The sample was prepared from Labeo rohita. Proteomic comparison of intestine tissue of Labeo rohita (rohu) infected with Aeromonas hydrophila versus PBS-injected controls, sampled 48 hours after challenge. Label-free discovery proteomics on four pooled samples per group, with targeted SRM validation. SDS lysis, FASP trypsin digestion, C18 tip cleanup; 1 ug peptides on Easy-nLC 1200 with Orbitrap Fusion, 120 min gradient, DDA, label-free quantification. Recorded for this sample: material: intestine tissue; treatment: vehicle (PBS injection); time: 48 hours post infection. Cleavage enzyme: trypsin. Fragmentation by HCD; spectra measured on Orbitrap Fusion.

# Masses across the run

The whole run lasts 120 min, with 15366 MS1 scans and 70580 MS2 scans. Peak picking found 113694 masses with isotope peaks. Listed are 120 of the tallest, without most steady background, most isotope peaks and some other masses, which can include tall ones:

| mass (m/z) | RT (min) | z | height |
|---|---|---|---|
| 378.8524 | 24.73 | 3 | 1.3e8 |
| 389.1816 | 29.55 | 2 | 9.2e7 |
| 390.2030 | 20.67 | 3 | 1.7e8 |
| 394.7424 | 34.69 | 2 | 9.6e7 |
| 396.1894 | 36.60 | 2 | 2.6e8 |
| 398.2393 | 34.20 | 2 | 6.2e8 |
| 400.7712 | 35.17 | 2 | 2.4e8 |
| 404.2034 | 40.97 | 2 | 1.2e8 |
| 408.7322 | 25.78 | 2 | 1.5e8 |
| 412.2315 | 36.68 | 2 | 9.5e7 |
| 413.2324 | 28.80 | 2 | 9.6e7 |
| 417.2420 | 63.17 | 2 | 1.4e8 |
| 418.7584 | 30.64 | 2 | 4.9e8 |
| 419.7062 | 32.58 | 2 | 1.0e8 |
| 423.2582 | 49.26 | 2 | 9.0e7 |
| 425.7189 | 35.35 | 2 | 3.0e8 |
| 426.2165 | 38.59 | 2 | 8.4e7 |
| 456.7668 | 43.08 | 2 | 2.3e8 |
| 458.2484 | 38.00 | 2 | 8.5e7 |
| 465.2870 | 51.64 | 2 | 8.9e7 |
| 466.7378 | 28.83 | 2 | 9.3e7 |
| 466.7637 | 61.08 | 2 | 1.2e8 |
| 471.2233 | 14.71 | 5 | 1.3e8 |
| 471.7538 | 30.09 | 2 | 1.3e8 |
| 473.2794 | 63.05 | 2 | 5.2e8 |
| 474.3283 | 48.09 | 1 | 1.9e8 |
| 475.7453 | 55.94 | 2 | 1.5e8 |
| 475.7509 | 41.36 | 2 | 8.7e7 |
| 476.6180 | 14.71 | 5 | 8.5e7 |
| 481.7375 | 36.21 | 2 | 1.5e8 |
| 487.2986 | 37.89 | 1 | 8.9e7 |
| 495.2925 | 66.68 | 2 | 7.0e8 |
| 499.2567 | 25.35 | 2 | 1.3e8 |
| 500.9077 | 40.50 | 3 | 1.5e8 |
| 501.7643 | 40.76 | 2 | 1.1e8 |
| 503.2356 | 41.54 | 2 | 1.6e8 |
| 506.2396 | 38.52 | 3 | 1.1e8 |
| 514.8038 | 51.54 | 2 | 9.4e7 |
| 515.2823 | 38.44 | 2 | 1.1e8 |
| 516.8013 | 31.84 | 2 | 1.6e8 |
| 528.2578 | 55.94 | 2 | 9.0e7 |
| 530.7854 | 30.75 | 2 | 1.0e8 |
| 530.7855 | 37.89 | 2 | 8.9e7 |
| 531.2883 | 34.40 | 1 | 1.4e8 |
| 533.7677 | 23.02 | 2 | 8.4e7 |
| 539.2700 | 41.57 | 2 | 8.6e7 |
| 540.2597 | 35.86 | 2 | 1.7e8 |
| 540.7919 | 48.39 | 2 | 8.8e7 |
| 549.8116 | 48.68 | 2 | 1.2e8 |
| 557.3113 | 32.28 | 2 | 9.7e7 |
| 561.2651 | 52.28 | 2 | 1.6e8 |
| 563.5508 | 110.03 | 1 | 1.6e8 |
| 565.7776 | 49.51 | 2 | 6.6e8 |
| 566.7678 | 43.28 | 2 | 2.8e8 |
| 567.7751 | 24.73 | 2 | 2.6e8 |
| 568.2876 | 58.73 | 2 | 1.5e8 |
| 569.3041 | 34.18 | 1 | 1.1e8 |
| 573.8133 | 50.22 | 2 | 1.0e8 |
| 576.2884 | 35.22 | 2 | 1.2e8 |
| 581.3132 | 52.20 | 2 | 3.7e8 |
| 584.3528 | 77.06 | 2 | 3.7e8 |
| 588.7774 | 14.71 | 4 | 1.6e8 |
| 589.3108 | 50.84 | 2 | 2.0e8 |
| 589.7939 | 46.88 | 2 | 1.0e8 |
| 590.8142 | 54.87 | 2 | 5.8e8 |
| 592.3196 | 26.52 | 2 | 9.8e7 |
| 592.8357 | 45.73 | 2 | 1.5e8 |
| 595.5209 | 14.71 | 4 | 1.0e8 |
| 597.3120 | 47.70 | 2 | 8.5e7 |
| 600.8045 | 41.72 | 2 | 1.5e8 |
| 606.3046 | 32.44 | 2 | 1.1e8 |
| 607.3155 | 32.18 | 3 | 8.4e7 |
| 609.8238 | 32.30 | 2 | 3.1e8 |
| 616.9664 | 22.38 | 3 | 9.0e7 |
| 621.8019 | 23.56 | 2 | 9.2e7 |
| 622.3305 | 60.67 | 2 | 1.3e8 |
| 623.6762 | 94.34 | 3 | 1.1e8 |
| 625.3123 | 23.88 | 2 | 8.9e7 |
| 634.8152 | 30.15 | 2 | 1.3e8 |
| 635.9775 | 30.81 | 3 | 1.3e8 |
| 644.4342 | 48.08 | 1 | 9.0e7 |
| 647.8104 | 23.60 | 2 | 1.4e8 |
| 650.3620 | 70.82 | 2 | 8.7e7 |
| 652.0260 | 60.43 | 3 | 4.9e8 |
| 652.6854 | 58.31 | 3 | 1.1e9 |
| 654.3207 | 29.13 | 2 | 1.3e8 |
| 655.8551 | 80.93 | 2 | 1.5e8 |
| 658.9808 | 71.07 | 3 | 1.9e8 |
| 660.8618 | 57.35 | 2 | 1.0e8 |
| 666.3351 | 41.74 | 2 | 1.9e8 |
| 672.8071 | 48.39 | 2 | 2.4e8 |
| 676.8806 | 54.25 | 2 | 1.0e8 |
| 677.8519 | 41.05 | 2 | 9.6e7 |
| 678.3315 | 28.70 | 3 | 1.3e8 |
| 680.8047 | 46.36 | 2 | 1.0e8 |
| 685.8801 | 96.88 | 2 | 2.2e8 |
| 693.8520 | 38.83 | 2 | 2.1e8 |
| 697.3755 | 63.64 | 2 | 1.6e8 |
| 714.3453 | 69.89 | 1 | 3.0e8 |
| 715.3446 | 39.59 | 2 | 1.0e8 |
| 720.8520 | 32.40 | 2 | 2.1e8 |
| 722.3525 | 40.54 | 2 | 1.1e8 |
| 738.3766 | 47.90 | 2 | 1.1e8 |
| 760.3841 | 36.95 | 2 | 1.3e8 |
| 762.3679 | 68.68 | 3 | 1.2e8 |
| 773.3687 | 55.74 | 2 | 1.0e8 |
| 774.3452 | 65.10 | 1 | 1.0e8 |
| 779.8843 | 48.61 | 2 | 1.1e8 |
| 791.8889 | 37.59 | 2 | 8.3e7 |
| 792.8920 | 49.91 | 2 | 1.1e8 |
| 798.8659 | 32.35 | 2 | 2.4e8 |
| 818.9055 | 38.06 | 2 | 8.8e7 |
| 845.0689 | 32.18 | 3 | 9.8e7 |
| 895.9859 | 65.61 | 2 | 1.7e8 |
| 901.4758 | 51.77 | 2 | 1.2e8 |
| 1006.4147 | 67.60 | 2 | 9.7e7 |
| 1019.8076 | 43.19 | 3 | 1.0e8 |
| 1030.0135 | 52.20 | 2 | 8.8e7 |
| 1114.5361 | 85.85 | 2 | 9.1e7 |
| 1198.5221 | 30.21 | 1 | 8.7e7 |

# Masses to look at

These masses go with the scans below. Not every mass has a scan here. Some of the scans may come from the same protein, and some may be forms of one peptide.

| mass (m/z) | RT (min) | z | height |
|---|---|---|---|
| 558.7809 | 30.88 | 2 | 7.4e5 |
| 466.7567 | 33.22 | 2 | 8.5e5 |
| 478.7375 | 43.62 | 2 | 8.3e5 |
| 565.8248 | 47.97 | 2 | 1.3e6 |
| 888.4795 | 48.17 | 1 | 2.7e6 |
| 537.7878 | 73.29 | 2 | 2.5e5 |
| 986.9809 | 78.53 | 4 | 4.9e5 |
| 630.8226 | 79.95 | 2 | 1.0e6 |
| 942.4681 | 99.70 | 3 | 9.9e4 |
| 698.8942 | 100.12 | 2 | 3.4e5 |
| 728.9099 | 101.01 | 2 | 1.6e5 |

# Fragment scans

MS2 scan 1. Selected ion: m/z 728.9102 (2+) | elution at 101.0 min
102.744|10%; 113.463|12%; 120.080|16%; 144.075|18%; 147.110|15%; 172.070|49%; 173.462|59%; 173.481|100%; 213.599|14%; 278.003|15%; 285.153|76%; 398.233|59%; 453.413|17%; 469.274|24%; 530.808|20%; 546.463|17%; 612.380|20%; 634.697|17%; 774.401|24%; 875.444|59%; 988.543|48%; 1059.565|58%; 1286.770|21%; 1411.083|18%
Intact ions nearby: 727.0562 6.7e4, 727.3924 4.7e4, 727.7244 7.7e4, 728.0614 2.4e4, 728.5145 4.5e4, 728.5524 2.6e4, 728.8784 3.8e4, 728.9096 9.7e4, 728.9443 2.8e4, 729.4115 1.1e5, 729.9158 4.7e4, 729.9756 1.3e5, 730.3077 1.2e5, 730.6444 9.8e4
Best hit: (carb)-QLLALTSELAQAR (probable, 90%)
Source protein: Ezrin (H4Q32_014498, A0ABQ8LN09)
Assignments:
102.744|10% ?; 113.463|12% ?; 120.080|16% ?; 144.075|18% a1; 147.110|15% ?; 172.070|49% b1; 173.462|59% ?; 173.481|100% ?; 213.599|14% ?; 278.003|15% ?; 285.153|76% b2; 398.233|59% b3; 453.413|17% ?; 469.274|24% b4; 530.808|20% ?; 546.463|17% ?; 612.380|20% ?; 634.697|17% ?; 774.401|24% y7; 875.444|59% y8; 988.543|48% y9; 1059.565|58% y10; 1286.770|21% ?; 1411.083|18% ?

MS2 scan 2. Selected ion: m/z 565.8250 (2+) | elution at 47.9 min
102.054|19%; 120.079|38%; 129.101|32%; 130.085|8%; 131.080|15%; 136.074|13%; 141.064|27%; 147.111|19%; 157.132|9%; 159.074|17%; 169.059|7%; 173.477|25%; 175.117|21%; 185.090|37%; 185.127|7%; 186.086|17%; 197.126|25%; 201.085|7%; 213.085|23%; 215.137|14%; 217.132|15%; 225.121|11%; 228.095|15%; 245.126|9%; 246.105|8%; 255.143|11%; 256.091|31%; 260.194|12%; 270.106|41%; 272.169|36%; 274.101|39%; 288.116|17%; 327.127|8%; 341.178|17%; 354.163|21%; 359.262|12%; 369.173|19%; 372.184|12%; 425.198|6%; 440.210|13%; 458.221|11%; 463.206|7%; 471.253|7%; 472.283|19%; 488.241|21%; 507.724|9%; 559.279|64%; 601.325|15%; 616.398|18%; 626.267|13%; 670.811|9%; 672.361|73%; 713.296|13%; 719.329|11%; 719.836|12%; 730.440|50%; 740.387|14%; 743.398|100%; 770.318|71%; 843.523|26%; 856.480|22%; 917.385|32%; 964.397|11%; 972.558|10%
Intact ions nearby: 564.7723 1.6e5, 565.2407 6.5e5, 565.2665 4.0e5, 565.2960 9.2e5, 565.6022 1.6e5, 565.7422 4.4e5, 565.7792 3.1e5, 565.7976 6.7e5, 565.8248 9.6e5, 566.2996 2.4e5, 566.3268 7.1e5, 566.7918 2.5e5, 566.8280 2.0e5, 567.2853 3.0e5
Best hit: GTEINSAVVIK (confident, 99%)
Source protein: Eukaryotic translation initiation factor 3 subunit C (EIF3C, A0A498MRL6)
Assignments:
102.054|19% immonium E; 120.079|38% ?; 129.101|32% y1-H2O; 130.085|8% y1-NH3; 131.080|15% a2; 136.074|13% ?; 141.064|27% b2-H2O; 147.111|19% y1; 157.132|9% ?; 159.074|17% b2; 169.059|7% ?; 173.477|25% ?; 175.117|21% ?; 185.090|37% ?; 185.127|7% ?; 186.086|17% ?; 197.126|25% ?; 201.085|7% ?; 213.085|23% ?; 215.137|14% ?; 217.132|15% ?; 225.121|11% ?; 228.095|15% ?; 245.126|9% ?; 246.105|8% ?; 255.143|11% ?; 256.091|31% ?; 260.194|12% y2; 270.106|41% b3-H2O; 272.169|36% ?; 274.101|39% ?; 288.116|17% b3; 327.127|8% ?; 341.178|17% ?; 354.163|21% ?; 359.262|12% y3; 369.173|19% ?; 372.184|12% ?; 425.198|6% ?; 440.210|13% ?; 458.221|11% ?; 463.206|7% ?; 471.253|7% ?; 472.283|19% ?; 488.241|21% ?; 507.724|9% ?; 559.279|64% ?; 601.325|15% ?; 616.398|18% y6; 626.267|13% ?; 670.811|9% ?; 672.361|73% ?; 713.296|13% ?; 719.329|11% ?; 719.836|12% ?; 730.440|50% y7; 740.387|14% ?; 743.398|100% ?; 770.318|71% ?; 843.523|26% y8; 856.480|22% ?; 917.385|32% ?; 964.397|11% ?; 972.558|10% y9
Apparently also in the isolation window: DGTIAIASEPR, charge 2, m/z 565.30; its peaks: y1 at 175.12; y2 at 272.17; b3 at 274.10; b5 at 458.22; y4 at 488.24; y5 at 559.28; y6 at 672.36; y7 at 743.40; y8 at 856.48

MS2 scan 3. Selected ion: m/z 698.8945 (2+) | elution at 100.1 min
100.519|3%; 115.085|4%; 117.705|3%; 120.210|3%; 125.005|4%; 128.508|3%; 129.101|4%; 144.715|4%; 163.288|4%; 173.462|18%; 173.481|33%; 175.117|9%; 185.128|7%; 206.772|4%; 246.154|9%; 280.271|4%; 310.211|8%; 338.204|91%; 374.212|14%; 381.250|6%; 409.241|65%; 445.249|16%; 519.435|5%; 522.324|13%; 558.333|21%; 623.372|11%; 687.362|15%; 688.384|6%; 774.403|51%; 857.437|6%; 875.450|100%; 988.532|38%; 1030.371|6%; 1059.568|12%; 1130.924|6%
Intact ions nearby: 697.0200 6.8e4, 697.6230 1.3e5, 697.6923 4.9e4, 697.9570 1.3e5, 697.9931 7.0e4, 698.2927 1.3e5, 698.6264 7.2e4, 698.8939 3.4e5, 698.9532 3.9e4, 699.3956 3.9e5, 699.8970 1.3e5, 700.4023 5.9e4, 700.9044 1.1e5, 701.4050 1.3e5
Relative to scan 1, the neutral mass is about 60.03 Da lighter. Recurring here: scan 1's y7, y8, y9 and y10. Shifted by that mass: scan 1's b3 to 338.20, b4 to 409.24.
Best hit: (pyro)-QLLALTSELAQAR (confident, 99%)
Source protein: Ezrin (H4Q32_014498, A0ABQ8LN09)
Assignments:
100.519|3% ?; 115.085|4% ?; 117.705|3% ?; 120.210|3% ?; 125.005|4% ?; 128.508|3% ?; 129.101|4% ?; 144.715|4% ?; 163.288|4% ?; 173.462|18% ?; 173.481|33% ?; 175.117|9% y1; 185.128|7% internal LA; 206.772|4% ?; 246.154|9% y2; 280.271|4% ?; 310.211|8% a3; 338.204|91% b3; 374.212|14% y3; 381.250|6% a4; 409.241|65% b4; 445.249|16% y4; 519.435|5% ?; 522.324|13% b5; 558.333|21% y5; 623.372|11% b6; 687.362|15% ?; 688.384|6% ?; 774.403|51% y7; 857.437|6% y8-H2O; 875.450|100% y8; 988.532|38% y9; 1030.371|6% ?; 1059.568|12% y10; 1130.924|6% ?

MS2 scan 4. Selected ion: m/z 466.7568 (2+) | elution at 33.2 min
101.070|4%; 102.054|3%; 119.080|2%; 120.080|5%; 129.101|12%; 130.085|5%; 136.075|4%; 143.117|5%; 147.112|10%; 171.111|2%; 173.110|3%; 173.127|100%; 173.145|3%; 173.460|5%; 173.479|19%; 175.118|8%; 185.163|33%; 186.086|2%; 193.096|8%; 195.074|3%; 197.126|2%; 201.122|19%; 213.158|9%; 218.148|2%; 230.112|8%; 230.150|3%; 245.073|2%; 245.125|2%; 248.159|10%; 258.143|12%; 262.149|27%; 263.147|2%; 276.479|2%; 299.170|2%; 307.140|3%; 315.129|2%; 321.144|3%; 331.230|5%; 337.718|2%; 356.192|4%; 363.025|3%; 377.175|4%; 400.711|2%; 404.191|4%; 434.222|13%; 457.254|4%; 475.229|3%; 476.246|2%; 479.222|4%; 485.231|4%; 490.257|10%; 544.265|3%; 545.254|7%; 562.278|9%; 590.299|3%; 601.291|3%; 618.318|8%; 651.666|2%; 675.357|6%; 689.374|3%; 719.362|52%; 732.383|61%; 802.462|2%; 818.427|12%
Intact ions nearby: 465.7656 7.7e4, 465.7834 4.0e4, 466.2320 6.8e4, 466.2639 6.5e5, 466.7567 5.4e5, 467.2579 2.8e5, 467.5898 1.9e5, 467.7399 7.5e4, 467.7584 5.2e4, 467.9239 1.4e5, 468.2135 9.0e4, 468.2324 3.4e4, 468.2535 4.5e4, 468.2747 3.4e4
Best hit: SLGLQGETK (confident, 99%)
Source protein: Eukaryotic translation initiation factor 3 subunit C (EIF3C, A0A498MRL6)
Assignments:
101.070|4% immonium Q; 102.054|3% immonium E; 119.080|2% ?; 120.080|5% ?; 129.101|12% y1-H2O; 130.085|5% y1-NH3; 136.075|4% ?; 143.117|5% internal LG-CO; 147.112|10% y1; 171.111|2% internal LG; 173.110|3% ?; 173.127|100% a2; 173.145|3% ?; 173.460|5% ?; 173.479|19% ?; 175.118|8% ?; 185.163|33% ?; 186.086|2% internal QG; 193.096|8% ?; 195.074|3% ?; 197.126|2% ?; 201.122|19% b2; 213.158|9% ?; 218.148|2% ?; 230.112|8% ?; 230.150|3% a3; 245.073|2% ?; 245.125|2% ?; 248.159|10% y2; 258.143|12% b3; 262.149|27% ?; 263.147|2% ?; 276.479|2% ?; 299.170|2% internal GLQ; 307.140|3% ?; 315.129|2% internal QGE; 321.144|3% ?; 331.230|5% ?; 337.718|2% ?; 356.192|4% internal GLQG; 363.025|3% ?; 377.175|4% ?; 400.711|2% ?; 404.191|4% ?; 434.222|13% y4; 457.254|4% ?; 475.229|3% ?; 476.246|2% ?; 479.222|4% ?; 485.231|4% ?; 490.257|10% ?; 544.265|3% y5-H2O; 545.254|7% y5-NH3; 562.278|9% y5; 590.299|3% ?; 601.291|3% ?; 618.318|8% ?; 651.666|2% ?; 675.357|6% y6; 689.374|3% ?; 719.362|52% ?; 732.383|61% y7; 802.462|2% ?; 818.427|12% ?
Apparently also in the isolation window: IVTQIDSR, charge 2, m/z 466.26; its peaks: y1 at 175.12; b2 at 213.16; y2 at 262.15; y3 at 377.18; y4 at 490.26; y5 at 618.32; y6 at 719.36; y7 at 818.43

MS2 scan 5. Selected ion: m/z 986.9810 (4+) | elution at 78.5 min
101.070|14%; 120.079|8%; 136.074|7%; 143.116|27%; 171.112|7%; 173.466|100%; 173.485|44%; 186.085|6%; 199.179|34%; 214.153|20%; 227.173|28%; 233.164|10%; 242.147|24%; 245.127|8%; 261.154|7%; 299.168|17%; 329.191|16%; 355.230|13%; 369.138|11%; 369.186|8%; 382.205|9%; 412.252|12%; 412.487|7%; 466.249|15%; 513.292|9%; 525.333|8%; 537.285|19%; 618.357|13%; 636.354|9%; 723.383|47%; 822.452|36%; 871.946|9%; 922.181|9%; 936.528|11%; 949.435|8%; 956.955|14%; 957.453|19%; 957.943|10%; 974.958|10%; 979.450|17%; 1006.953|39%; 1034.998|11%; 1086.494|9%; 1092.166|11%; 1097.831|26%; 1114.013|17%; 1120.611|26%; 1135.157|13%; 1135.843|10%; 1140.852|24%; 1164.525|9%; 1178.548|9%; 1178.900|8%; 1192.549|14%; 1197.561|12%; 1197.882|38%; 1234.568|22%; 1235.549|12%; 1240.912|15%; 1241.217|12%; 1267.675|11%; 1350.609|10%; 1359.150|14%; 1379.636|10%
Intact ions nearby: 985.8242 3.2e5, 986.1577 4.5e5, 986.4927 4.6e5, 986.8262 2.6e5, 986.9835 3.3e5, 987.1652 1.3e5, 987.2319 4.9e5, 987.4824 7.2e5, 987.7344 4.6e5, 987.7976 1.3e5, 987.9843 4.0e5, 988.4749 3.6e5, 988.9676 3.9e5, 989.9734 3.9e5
Best hit: LLQGLEPDRPPGEDGGSGTGVGDETNEFGQLVSVAHGPR (probable, 90%)
Source protein: selenide, water dikinase (ROHU_020973, A0A498L5L4)
Assignments:
101.070|14% immonium Q; 120.079|8% immonium F; 136.074|7% ?; 143.116|27% ?; 171.112|7% ?; 173.466|100% ?; 173.485|44% ?; 186.085|6% ?; 199.179|34% a2; 214.153|20% ?; 227.173|28% b2; 233.164|10% ?; 242.147|24% ?; 245.127|8% ?; 261.154|7% ?; 299.168|17% internal LQG; 329.191|16% y3; 355.230|13% b3; 369.138|11% ?; 369.186|8% internal PDR; 382.205|9% ?; 412.252|12% b4; 412.487|7% ?; 466.249|15% y4; 513.292|9% ?; 525.333|8% b5; 537.285|19% y5; 618.357|13% ?; 636.354|9% y6; 723.383|47% y7; 822.452|36% y8; 871.946|9% ?; 922.181|9% ?; 936.528|11% ?; 949.435|8% ?; 956.955|14% y18 2+; 957.453|19% y18 2+ isotope; 957.943|10% ?; 974.958|10% ?; 979.450|17% ?; 1006.953|39% ?; 1034.998|11% y20 2+; 1086.494|9% ?; 1092.166|11% ?; 1097.831|26% y33 3+; 1114.013|17% ?; 1120.611|26% y11; 1135.157|13% ?; 1135.843|10% ?; 1140.852|24% y34 3+; 1164.525|9% ?; 1178.548|9% y35 3+; 1178.900|8% ?; 1192.549|14% ?; 1197.561|12% y36 3+; 1197.882|38% ?; 1234.568|22% ?; 1235.549|12% ?; 1240.912|15% ?; 1241.217|12% ?; 1267.675|11% y12; 1350.609|10% ?; 1359.150|14% ?; 1379.636|10% ?

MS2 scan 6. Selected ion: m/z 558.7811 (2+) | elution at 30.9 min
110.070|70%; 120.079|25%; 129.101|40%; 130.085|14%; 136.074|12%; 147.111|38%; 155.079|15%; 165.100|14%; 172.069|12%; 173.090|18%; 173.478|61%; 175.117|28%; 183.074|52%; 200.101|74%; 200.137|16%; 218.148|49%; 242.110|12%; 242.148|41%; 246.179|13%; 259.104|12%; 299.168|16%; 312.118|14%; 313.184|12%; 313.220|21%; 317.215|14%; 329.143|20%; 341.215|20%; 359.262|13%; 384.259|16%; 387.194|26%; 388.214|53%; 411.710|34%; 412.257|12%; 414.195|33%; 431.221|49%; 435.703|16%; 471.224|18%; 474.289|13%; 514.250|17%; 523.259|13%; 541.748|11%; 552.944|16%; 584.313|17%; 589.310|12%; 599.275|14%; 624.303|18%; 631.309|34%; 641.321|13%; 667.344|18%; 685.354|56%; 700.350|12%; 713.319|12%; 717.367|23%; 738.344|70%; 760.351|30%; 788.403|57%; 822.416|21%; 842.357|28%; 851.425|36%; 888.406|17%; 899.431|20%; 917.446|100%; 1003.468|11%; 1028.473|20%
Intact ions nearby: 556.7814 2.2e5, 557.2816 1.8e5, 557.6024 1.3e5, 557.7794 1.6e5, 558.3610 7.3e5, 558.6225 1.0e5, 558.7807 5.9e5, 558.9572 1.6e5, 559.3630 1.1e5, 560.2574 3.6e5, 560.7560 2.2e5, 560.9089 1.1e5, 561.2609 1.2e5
Best hit: AQEAQDDLVK (confident, 99%)
Source protein: Ezrin (H4Q32_014498, A0ABQ8LN09)
Assignments:
110.070|70% ?; 120.079|25% ?; 129.101|40% y1-H2O; 130.085|14% y1-NH3; 136.074|12% ?; 147.111|38% y1; 155.079|15% ?; 165.100|14% ?; 172.069|12% ?; 173.090|18% ?; 173.478|61% ?; 175.117|28% ?; 183.074|52% b2-NH3; 200.101|74% b2; 200.137|16% ?; 218.148|49% ?; 242.110|12% ?; 242.148|41% ?; 246.179|13% y2; 259.104|12% ?; 299.168|16% ?; 312.118|14% b3-NH3; 313.184|12% ?; 313.220|21% ?; 317.215|14% ?; 329.143|20% b3; 341.215|20% ?; 359.262|13% y3; 384.259|16% ?; 387.194|26% ?; 388.214|53% ?; 411.710|34% ?; 412.257|12% ?; 414.195|33% ?; 431.221|49% ?; 435.703|16% ?; 471.224|18% ?; 474.289|13% y4; 514.250|17% y9-H2O 2+; 523.259|13% y9 2+; 541.748|11% ?; 552.944|16% ?; 584.313|17% ?; 589.310|12% y5; 599.275|14% ?; 624.303|18% ?; 631.309|34% ?; 641.321|13% ?; 667.344|18% ?; 685.354|56% ?; 700.350|12% y6-NH3; 713.319|12% ?; 717.367|23% y6; 738.344|70% ?; 760.351|30% ?; 788.403|57% y7; 822.416|21% ?; 842.357|28% ?; 851.425|36% ?; 888.406|17% ?; 899.431|20% y8-H2O; 917.446|100% y8; 1003.468|11% ?; 1028.473|20% y9-NH3

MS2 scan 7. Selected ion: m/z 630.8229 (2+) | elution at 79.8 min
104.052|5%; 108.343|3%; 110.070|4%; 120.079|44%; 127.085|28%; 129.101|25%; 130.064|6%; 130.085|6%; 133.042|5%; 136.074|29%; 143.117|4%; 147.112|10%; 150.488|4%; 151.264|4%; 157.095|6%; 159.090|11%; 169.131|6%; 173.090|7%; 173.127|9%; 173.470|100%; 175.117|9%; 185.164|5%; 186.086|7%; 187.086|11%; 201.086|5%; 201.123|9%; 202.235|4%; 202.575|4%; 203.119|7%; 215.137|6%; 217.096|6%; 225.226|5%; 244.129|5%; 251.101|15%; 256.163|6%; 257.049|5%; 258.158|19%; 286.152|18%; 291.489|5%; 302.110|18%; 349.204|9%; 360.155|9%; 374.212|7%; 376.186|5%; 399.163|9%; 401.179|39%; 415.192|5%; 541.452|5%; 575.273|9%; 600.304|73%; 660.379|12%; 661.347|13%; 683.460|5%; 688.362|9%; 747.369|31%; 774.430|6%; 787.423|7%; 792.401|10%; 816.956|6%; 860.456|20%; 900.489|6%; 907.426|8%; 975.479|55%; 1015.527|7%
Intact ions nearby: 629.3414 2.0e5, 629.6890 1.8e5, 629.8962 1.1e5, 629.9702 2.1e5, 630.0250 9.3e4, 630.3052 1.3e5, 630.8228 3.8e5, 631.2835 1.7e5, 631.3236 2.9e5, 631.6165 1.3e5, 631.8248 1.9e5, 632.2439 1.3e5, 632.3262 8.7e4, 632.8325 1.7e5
Best hit: VWDLFPEAQR (confident, 99%)
Source protein: Eukaryotic translation initiation factor 3 subunit C (EIF3C, A0A498MRL6)
Assignments:
104.052|5% ?; 108.343|3% ?; 110.070|4% ?; 120.079|44% immonium F; 127.085|28% ?; 129.101|25% ?; 130.064|6% ?; 130.085|6% ?; 133.042|5% ?; 136.074|29% ?; 143.117|4% ?; 147.112|10% ?; 150.488|4% ?; 151.264|4% ?; 157.095|6% ?; 159.090|11% immonium W; 169.131|6% ?; 173.090|7% ?; 173.127|9% ?; 173.470|100% ?; 175.117|9% y1; 185.164|5% ?; 186.086|7% ?; 187.086|11% ?; 201.086|5% ?; 201.123|9% ?; 202.235|4% ?; 202.575|4% ?; 203.119|7% ?; 215.137|6% ?; 217.096|6% ?; 225.226|5% ?; 244.129|5% ?; 251.101|15% ?; 256.163|6% ?; 257.049|5% ?; 258.158|19% a2; 286.152|18% b2; 291.489|5% ?; 302.110|18% ?; 349.204|9% ?; 360.155|9% ?; 374.212|7% y3; 376.186|5% internal DLF; 399.163|9% ?; 401.179|39% b3; 415.192|5% internal WDL; 541.452|5% ?; 575.273|9% ?; 600.304|73% y5; 660.379|12% ?; 661.347|13% ?; 683.460|5% ?; 688.362|9% ?; 747.369|31% y6; 774.430|6% ?; 787.423|7% ?; 792.401|10% ?; 816.956|6% ?; 860.456|20% y7; 900.489|6% ?; 907.426|8% ?; 975.479|55% y8; 1015.527|7% ?
Apparently also in the isolation window: IMDIVIGDIDR, charge 2, m/z 630.34; its peaks: b3 at 360.16; y5 at 575.27; y7 at 787.42; y9 at 1015.53

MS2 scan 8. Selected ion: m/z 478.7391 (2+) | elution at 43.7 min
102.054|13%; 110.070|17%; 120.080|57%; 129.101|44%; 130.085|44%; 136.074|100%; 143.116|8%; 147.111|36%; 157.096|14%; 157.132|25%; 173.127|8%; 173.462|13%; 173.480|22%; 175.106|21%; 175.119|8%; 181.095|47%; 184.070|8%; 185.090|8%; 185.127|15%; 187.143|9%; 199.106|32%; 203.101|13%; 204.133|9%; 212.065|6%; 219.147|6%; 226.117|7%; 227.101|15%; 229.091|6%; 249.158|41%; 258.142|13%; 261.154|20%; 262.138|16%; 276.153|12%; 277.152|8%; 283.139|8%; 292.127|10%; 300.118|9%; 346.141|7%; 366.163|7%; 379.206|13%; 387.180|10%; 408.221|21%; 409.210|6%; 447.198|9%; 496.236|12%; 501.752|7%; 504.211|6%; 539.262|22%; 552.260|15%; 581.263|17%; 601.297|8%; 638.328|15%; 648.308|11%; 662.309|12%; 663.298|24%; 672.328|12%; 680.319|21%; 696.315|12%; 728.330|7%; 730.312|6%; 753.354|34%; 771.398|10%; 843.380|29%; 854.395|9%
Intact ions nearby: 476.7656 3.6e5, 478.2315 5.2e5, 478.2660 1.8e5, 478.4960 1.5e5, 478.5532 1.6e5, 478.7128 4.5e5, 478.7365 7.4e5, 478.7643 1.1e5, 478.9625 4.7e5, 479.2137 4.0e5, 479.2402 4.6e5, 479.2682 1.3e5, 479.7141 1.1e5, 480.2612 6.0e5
Best hit: LYQFEEK (probable, 90%)
Source protein: Ezrin (H4Q32_014498, A0ABQ8LN09)
Assignments:
102.054|13% immonium E; 110.070|17% ?; 120.080|57% immonium F; 129.101|44% y1-H2O; 130.085|44% y1-NH3; 136.074|100% immonium Y; 143.116|8% ?; 147.111|36% y1; 157.096|14% ?; 157.132|25% ?; 173.127|8% ?; 173.462|13% ?; 173.480|22% ?; 175.106|21% ?; 175.119|8% ?; 181.095|47% ?; 184.070|8% ?; 185.090|8% ?; 185.127|15% ?; 187.143|9% ?; 199.106|32% ?; 203.101|13% ?; 204.133|9% ?; 212.065|6% ?; 219.147|6% ?; 226.117|7% ?; 227.101|15% ?; 229.091|6% ?; 249.158|41% a2; 258.142|13% y2-H2O; 261.154|20% ?; 262.138|16% ?; 276.153|12% y2; 277.152|8% b2; 283.139|8% ?; 292.127|10% ?; 300.118|9% ?; 346.141|7% ?; 366.163|7% ?; 379.206|13% ?; 387.180|10% y3-H2O; 408.221|21% ?; 409.210|6% ?; 447.198|9% ?; 496.236|12% ?; 501.752|7% ?; 504.211|6% ?; 539.262|22% ?; 552.260|15% y4; 581.263|17% ?; 601.297|8% ?; 638.328|15% ?; 648.308|11% ?; 662.309|12% y5-H2O; 663.298|24% y5-NH3; 672.328|12% ?; 680.319|21% y5; 696.315|12% ?; 728.330|7% ?; 730.312|6% ?; 753.354|34% ?; 771.398|10% ?; 843.380|29% y6; 854.395|9% ?
Apparently also in the isolation window: TTDVMFGGK, charge 2, m/z 478.23; its peaks: b2 at 203.10; y2 at 204.13; y3 at 261.15; y4 at 408.22; y5 at 539.26; y6 at 638.33; y7 at 753.35; y8 at 854.40

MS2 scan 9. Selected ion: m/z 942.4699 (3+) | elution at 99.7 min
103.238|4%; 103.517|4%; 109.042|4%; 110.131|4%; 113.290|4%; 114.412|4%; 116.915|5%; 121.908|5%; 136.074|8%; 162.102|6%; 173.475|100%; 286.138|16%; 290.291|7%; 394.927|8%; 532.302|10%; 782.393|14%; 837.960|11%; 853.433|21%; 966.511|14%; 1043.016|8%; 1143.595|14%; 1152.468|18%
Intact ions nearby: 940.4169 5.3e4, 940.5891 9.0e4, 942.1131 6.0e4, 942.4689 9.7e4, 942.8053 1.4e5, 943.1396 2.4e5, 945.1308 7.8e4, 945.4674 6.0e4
Best hit: DGILSDDIYC(cam)PPETAVLLASYSVQAK (possible, 60%)
Source protein: Ezrin (H4Q32_014498, A0ABQ8LN09), if the peptide is right
Assignments:
103.238|4% ?; 103.517|4% ?; 109.042|4% ?; 110.131|4% ?; 113.290|4% ?; 114.412|4% ?; 116.915|5% ?; 121.908|5% ?; 136.074|8% immonium Y; 162.102|6% ?; 173.475|100% ?; 286.138|16% b3; 290.291|7% ?; 394.927|8% ?; 532.302|10% y5; 782.393|14% y7; 837.960|11% ?; 853.433|21% y8; 966.511|14% y9; 1043.016|8% ?; 1143.595|14% ?; 1152.468|18% b10

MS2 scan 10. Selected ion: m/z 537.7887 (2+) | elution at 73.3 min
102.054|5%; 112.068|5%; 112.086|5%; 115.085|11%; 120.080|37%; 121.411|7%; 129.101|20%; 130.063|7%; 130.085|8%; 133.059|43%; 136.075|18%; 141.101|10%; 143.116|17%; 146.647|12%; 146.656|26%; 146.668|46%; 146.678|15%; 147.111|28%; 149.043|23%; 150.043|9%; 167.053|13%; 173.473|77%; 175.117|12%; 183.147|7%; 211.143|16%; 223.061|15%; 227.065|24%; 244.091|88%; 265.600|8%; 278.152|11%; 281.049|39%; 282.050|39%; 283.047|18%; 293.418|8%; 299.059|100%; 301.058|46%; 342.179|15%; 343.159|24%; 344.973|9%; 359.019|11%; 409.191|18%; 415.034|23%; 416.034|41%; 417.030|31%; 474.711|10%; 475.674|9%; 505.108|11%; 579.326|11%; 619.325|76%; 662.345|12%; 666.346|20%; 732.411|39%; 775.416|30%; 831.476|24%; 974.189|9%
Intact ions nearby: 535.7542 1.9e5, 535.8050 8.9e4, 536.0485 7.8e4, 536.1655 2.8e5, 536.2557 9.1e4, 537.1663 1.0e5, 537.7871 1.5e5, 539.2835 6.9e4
Best hit: DQVIPLMMK (confident, 99%)
Source protein: selenide, water dikinase (ROHU_020973, A0A498L5L4)
Assignments:
102.054|5% ?; 112.068|5% ?; 112.086|5% ?; 115.085|11% ?; 120.080|37% ?; 121.411|7% ?; 129.101|20% y1-H2O; 130.063|7% ?; 130.085|8% y1-NH3; 133.059|43% ?; 136.075|18% ?; 141.101|10% ?; 143.116|17% ?; 146.647|12% ?; 146.656|26% ?; 146.668|46% ?; 146.678|15% ?; 147.111|28% y1; 149.043|23% ?; 150.043|9% ?; 167.053|13% ?; 173.473|77% ?; 175.117|12% ?; 183.147|7% ?; 211.143|16% ?; 223.061|15% ?; 227.065|24% b2-NH3; 244.091|88% b2; 265.600|8% ?; 278.152|11% y2; 281.049|39% ?; 282.050|39% ?; 283.047|18% ?; 293.418|8% ?; 299.059|100% ?; 301.058|46% ?; 342.179|15% internal PLM; 343.159|24% b3; 344.973|9% ?; 359.019|11% ?; 409.191|18% y3; 415.034|23% ?; 416.034|41% ?; 417.030|31% ?; 474.711|10% ?; 475.674|9% ?; 505.108|11% ?; 579.326|11% ?; 619.325|76% y5; 662.345|12% ?; 666.346|20% ?; 732.411|39% y6; 775.416|30% ?; 831.476|24% y7; 974.189|9% ?

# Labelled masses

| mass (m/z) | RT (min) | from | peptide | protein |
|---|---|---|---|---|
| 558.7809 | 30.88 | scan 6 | AQEAQDDLVK | Ezrin (A0ABQ8LN09) |
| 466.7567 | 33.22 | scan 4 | SLGLQGETK | EIF3C |
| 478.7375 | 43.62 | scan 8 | LYQFEEK | Ezrin (A0ABQ8LN09) |
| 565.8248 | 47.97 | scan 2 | GTEINSAVVIK | EIF3C |
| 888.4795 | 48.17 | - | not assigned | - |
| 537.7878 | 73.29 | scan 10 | DQVIPLMMK | selenide, water dikinase (A0A498L5L4) |
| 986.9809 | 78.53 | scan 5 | LLQGLEPDRPPGEDGGSGTGVGDETNEFGQLVSVAHGPR | selenide, water dikinase (A0A498L5L4) |
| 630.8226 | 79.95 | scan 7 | VWDLFPEAQR | EIF3C |
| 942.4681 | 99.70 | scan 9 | DGILSDDIYC(cam)PPETAVLLASYSVQAK (uncertain) | Ezrin (A0ABQ8LN09), if the peptide is right |
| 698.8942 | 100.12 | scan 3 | (pyro)-QLLALTSELAQAR | Ezrin (A0ABQ8LN09) |
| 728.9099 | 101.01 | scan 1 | (carb)-QLLALTSELAQAR | Ezrin (A0ABQ8LN09) |

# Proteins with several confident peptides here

- Scans 1, 3, 6 and 8: 3 peptides of Ezrin (H4Q32_014498, A0ABQ8LN09). These scans cover residues 359-365, 457-466 and 538-550 of its 594 residues. Scan 9 may belong here too.
- Scans 2, 4 and 7: 3 peptides of Eukaryotic translation initiation factor 3 subunit C (EIF3C, A0A498MRL6). These scans cover residues 325-335, 526-534 and 768-777 of its 915 residues.
- Scans 5 and 10: 2 peptides of selenide, water dikinase (ROHU_020973, A0A498L5L4). These scans cover residues 4-42 and 117-125 of its 391 residues.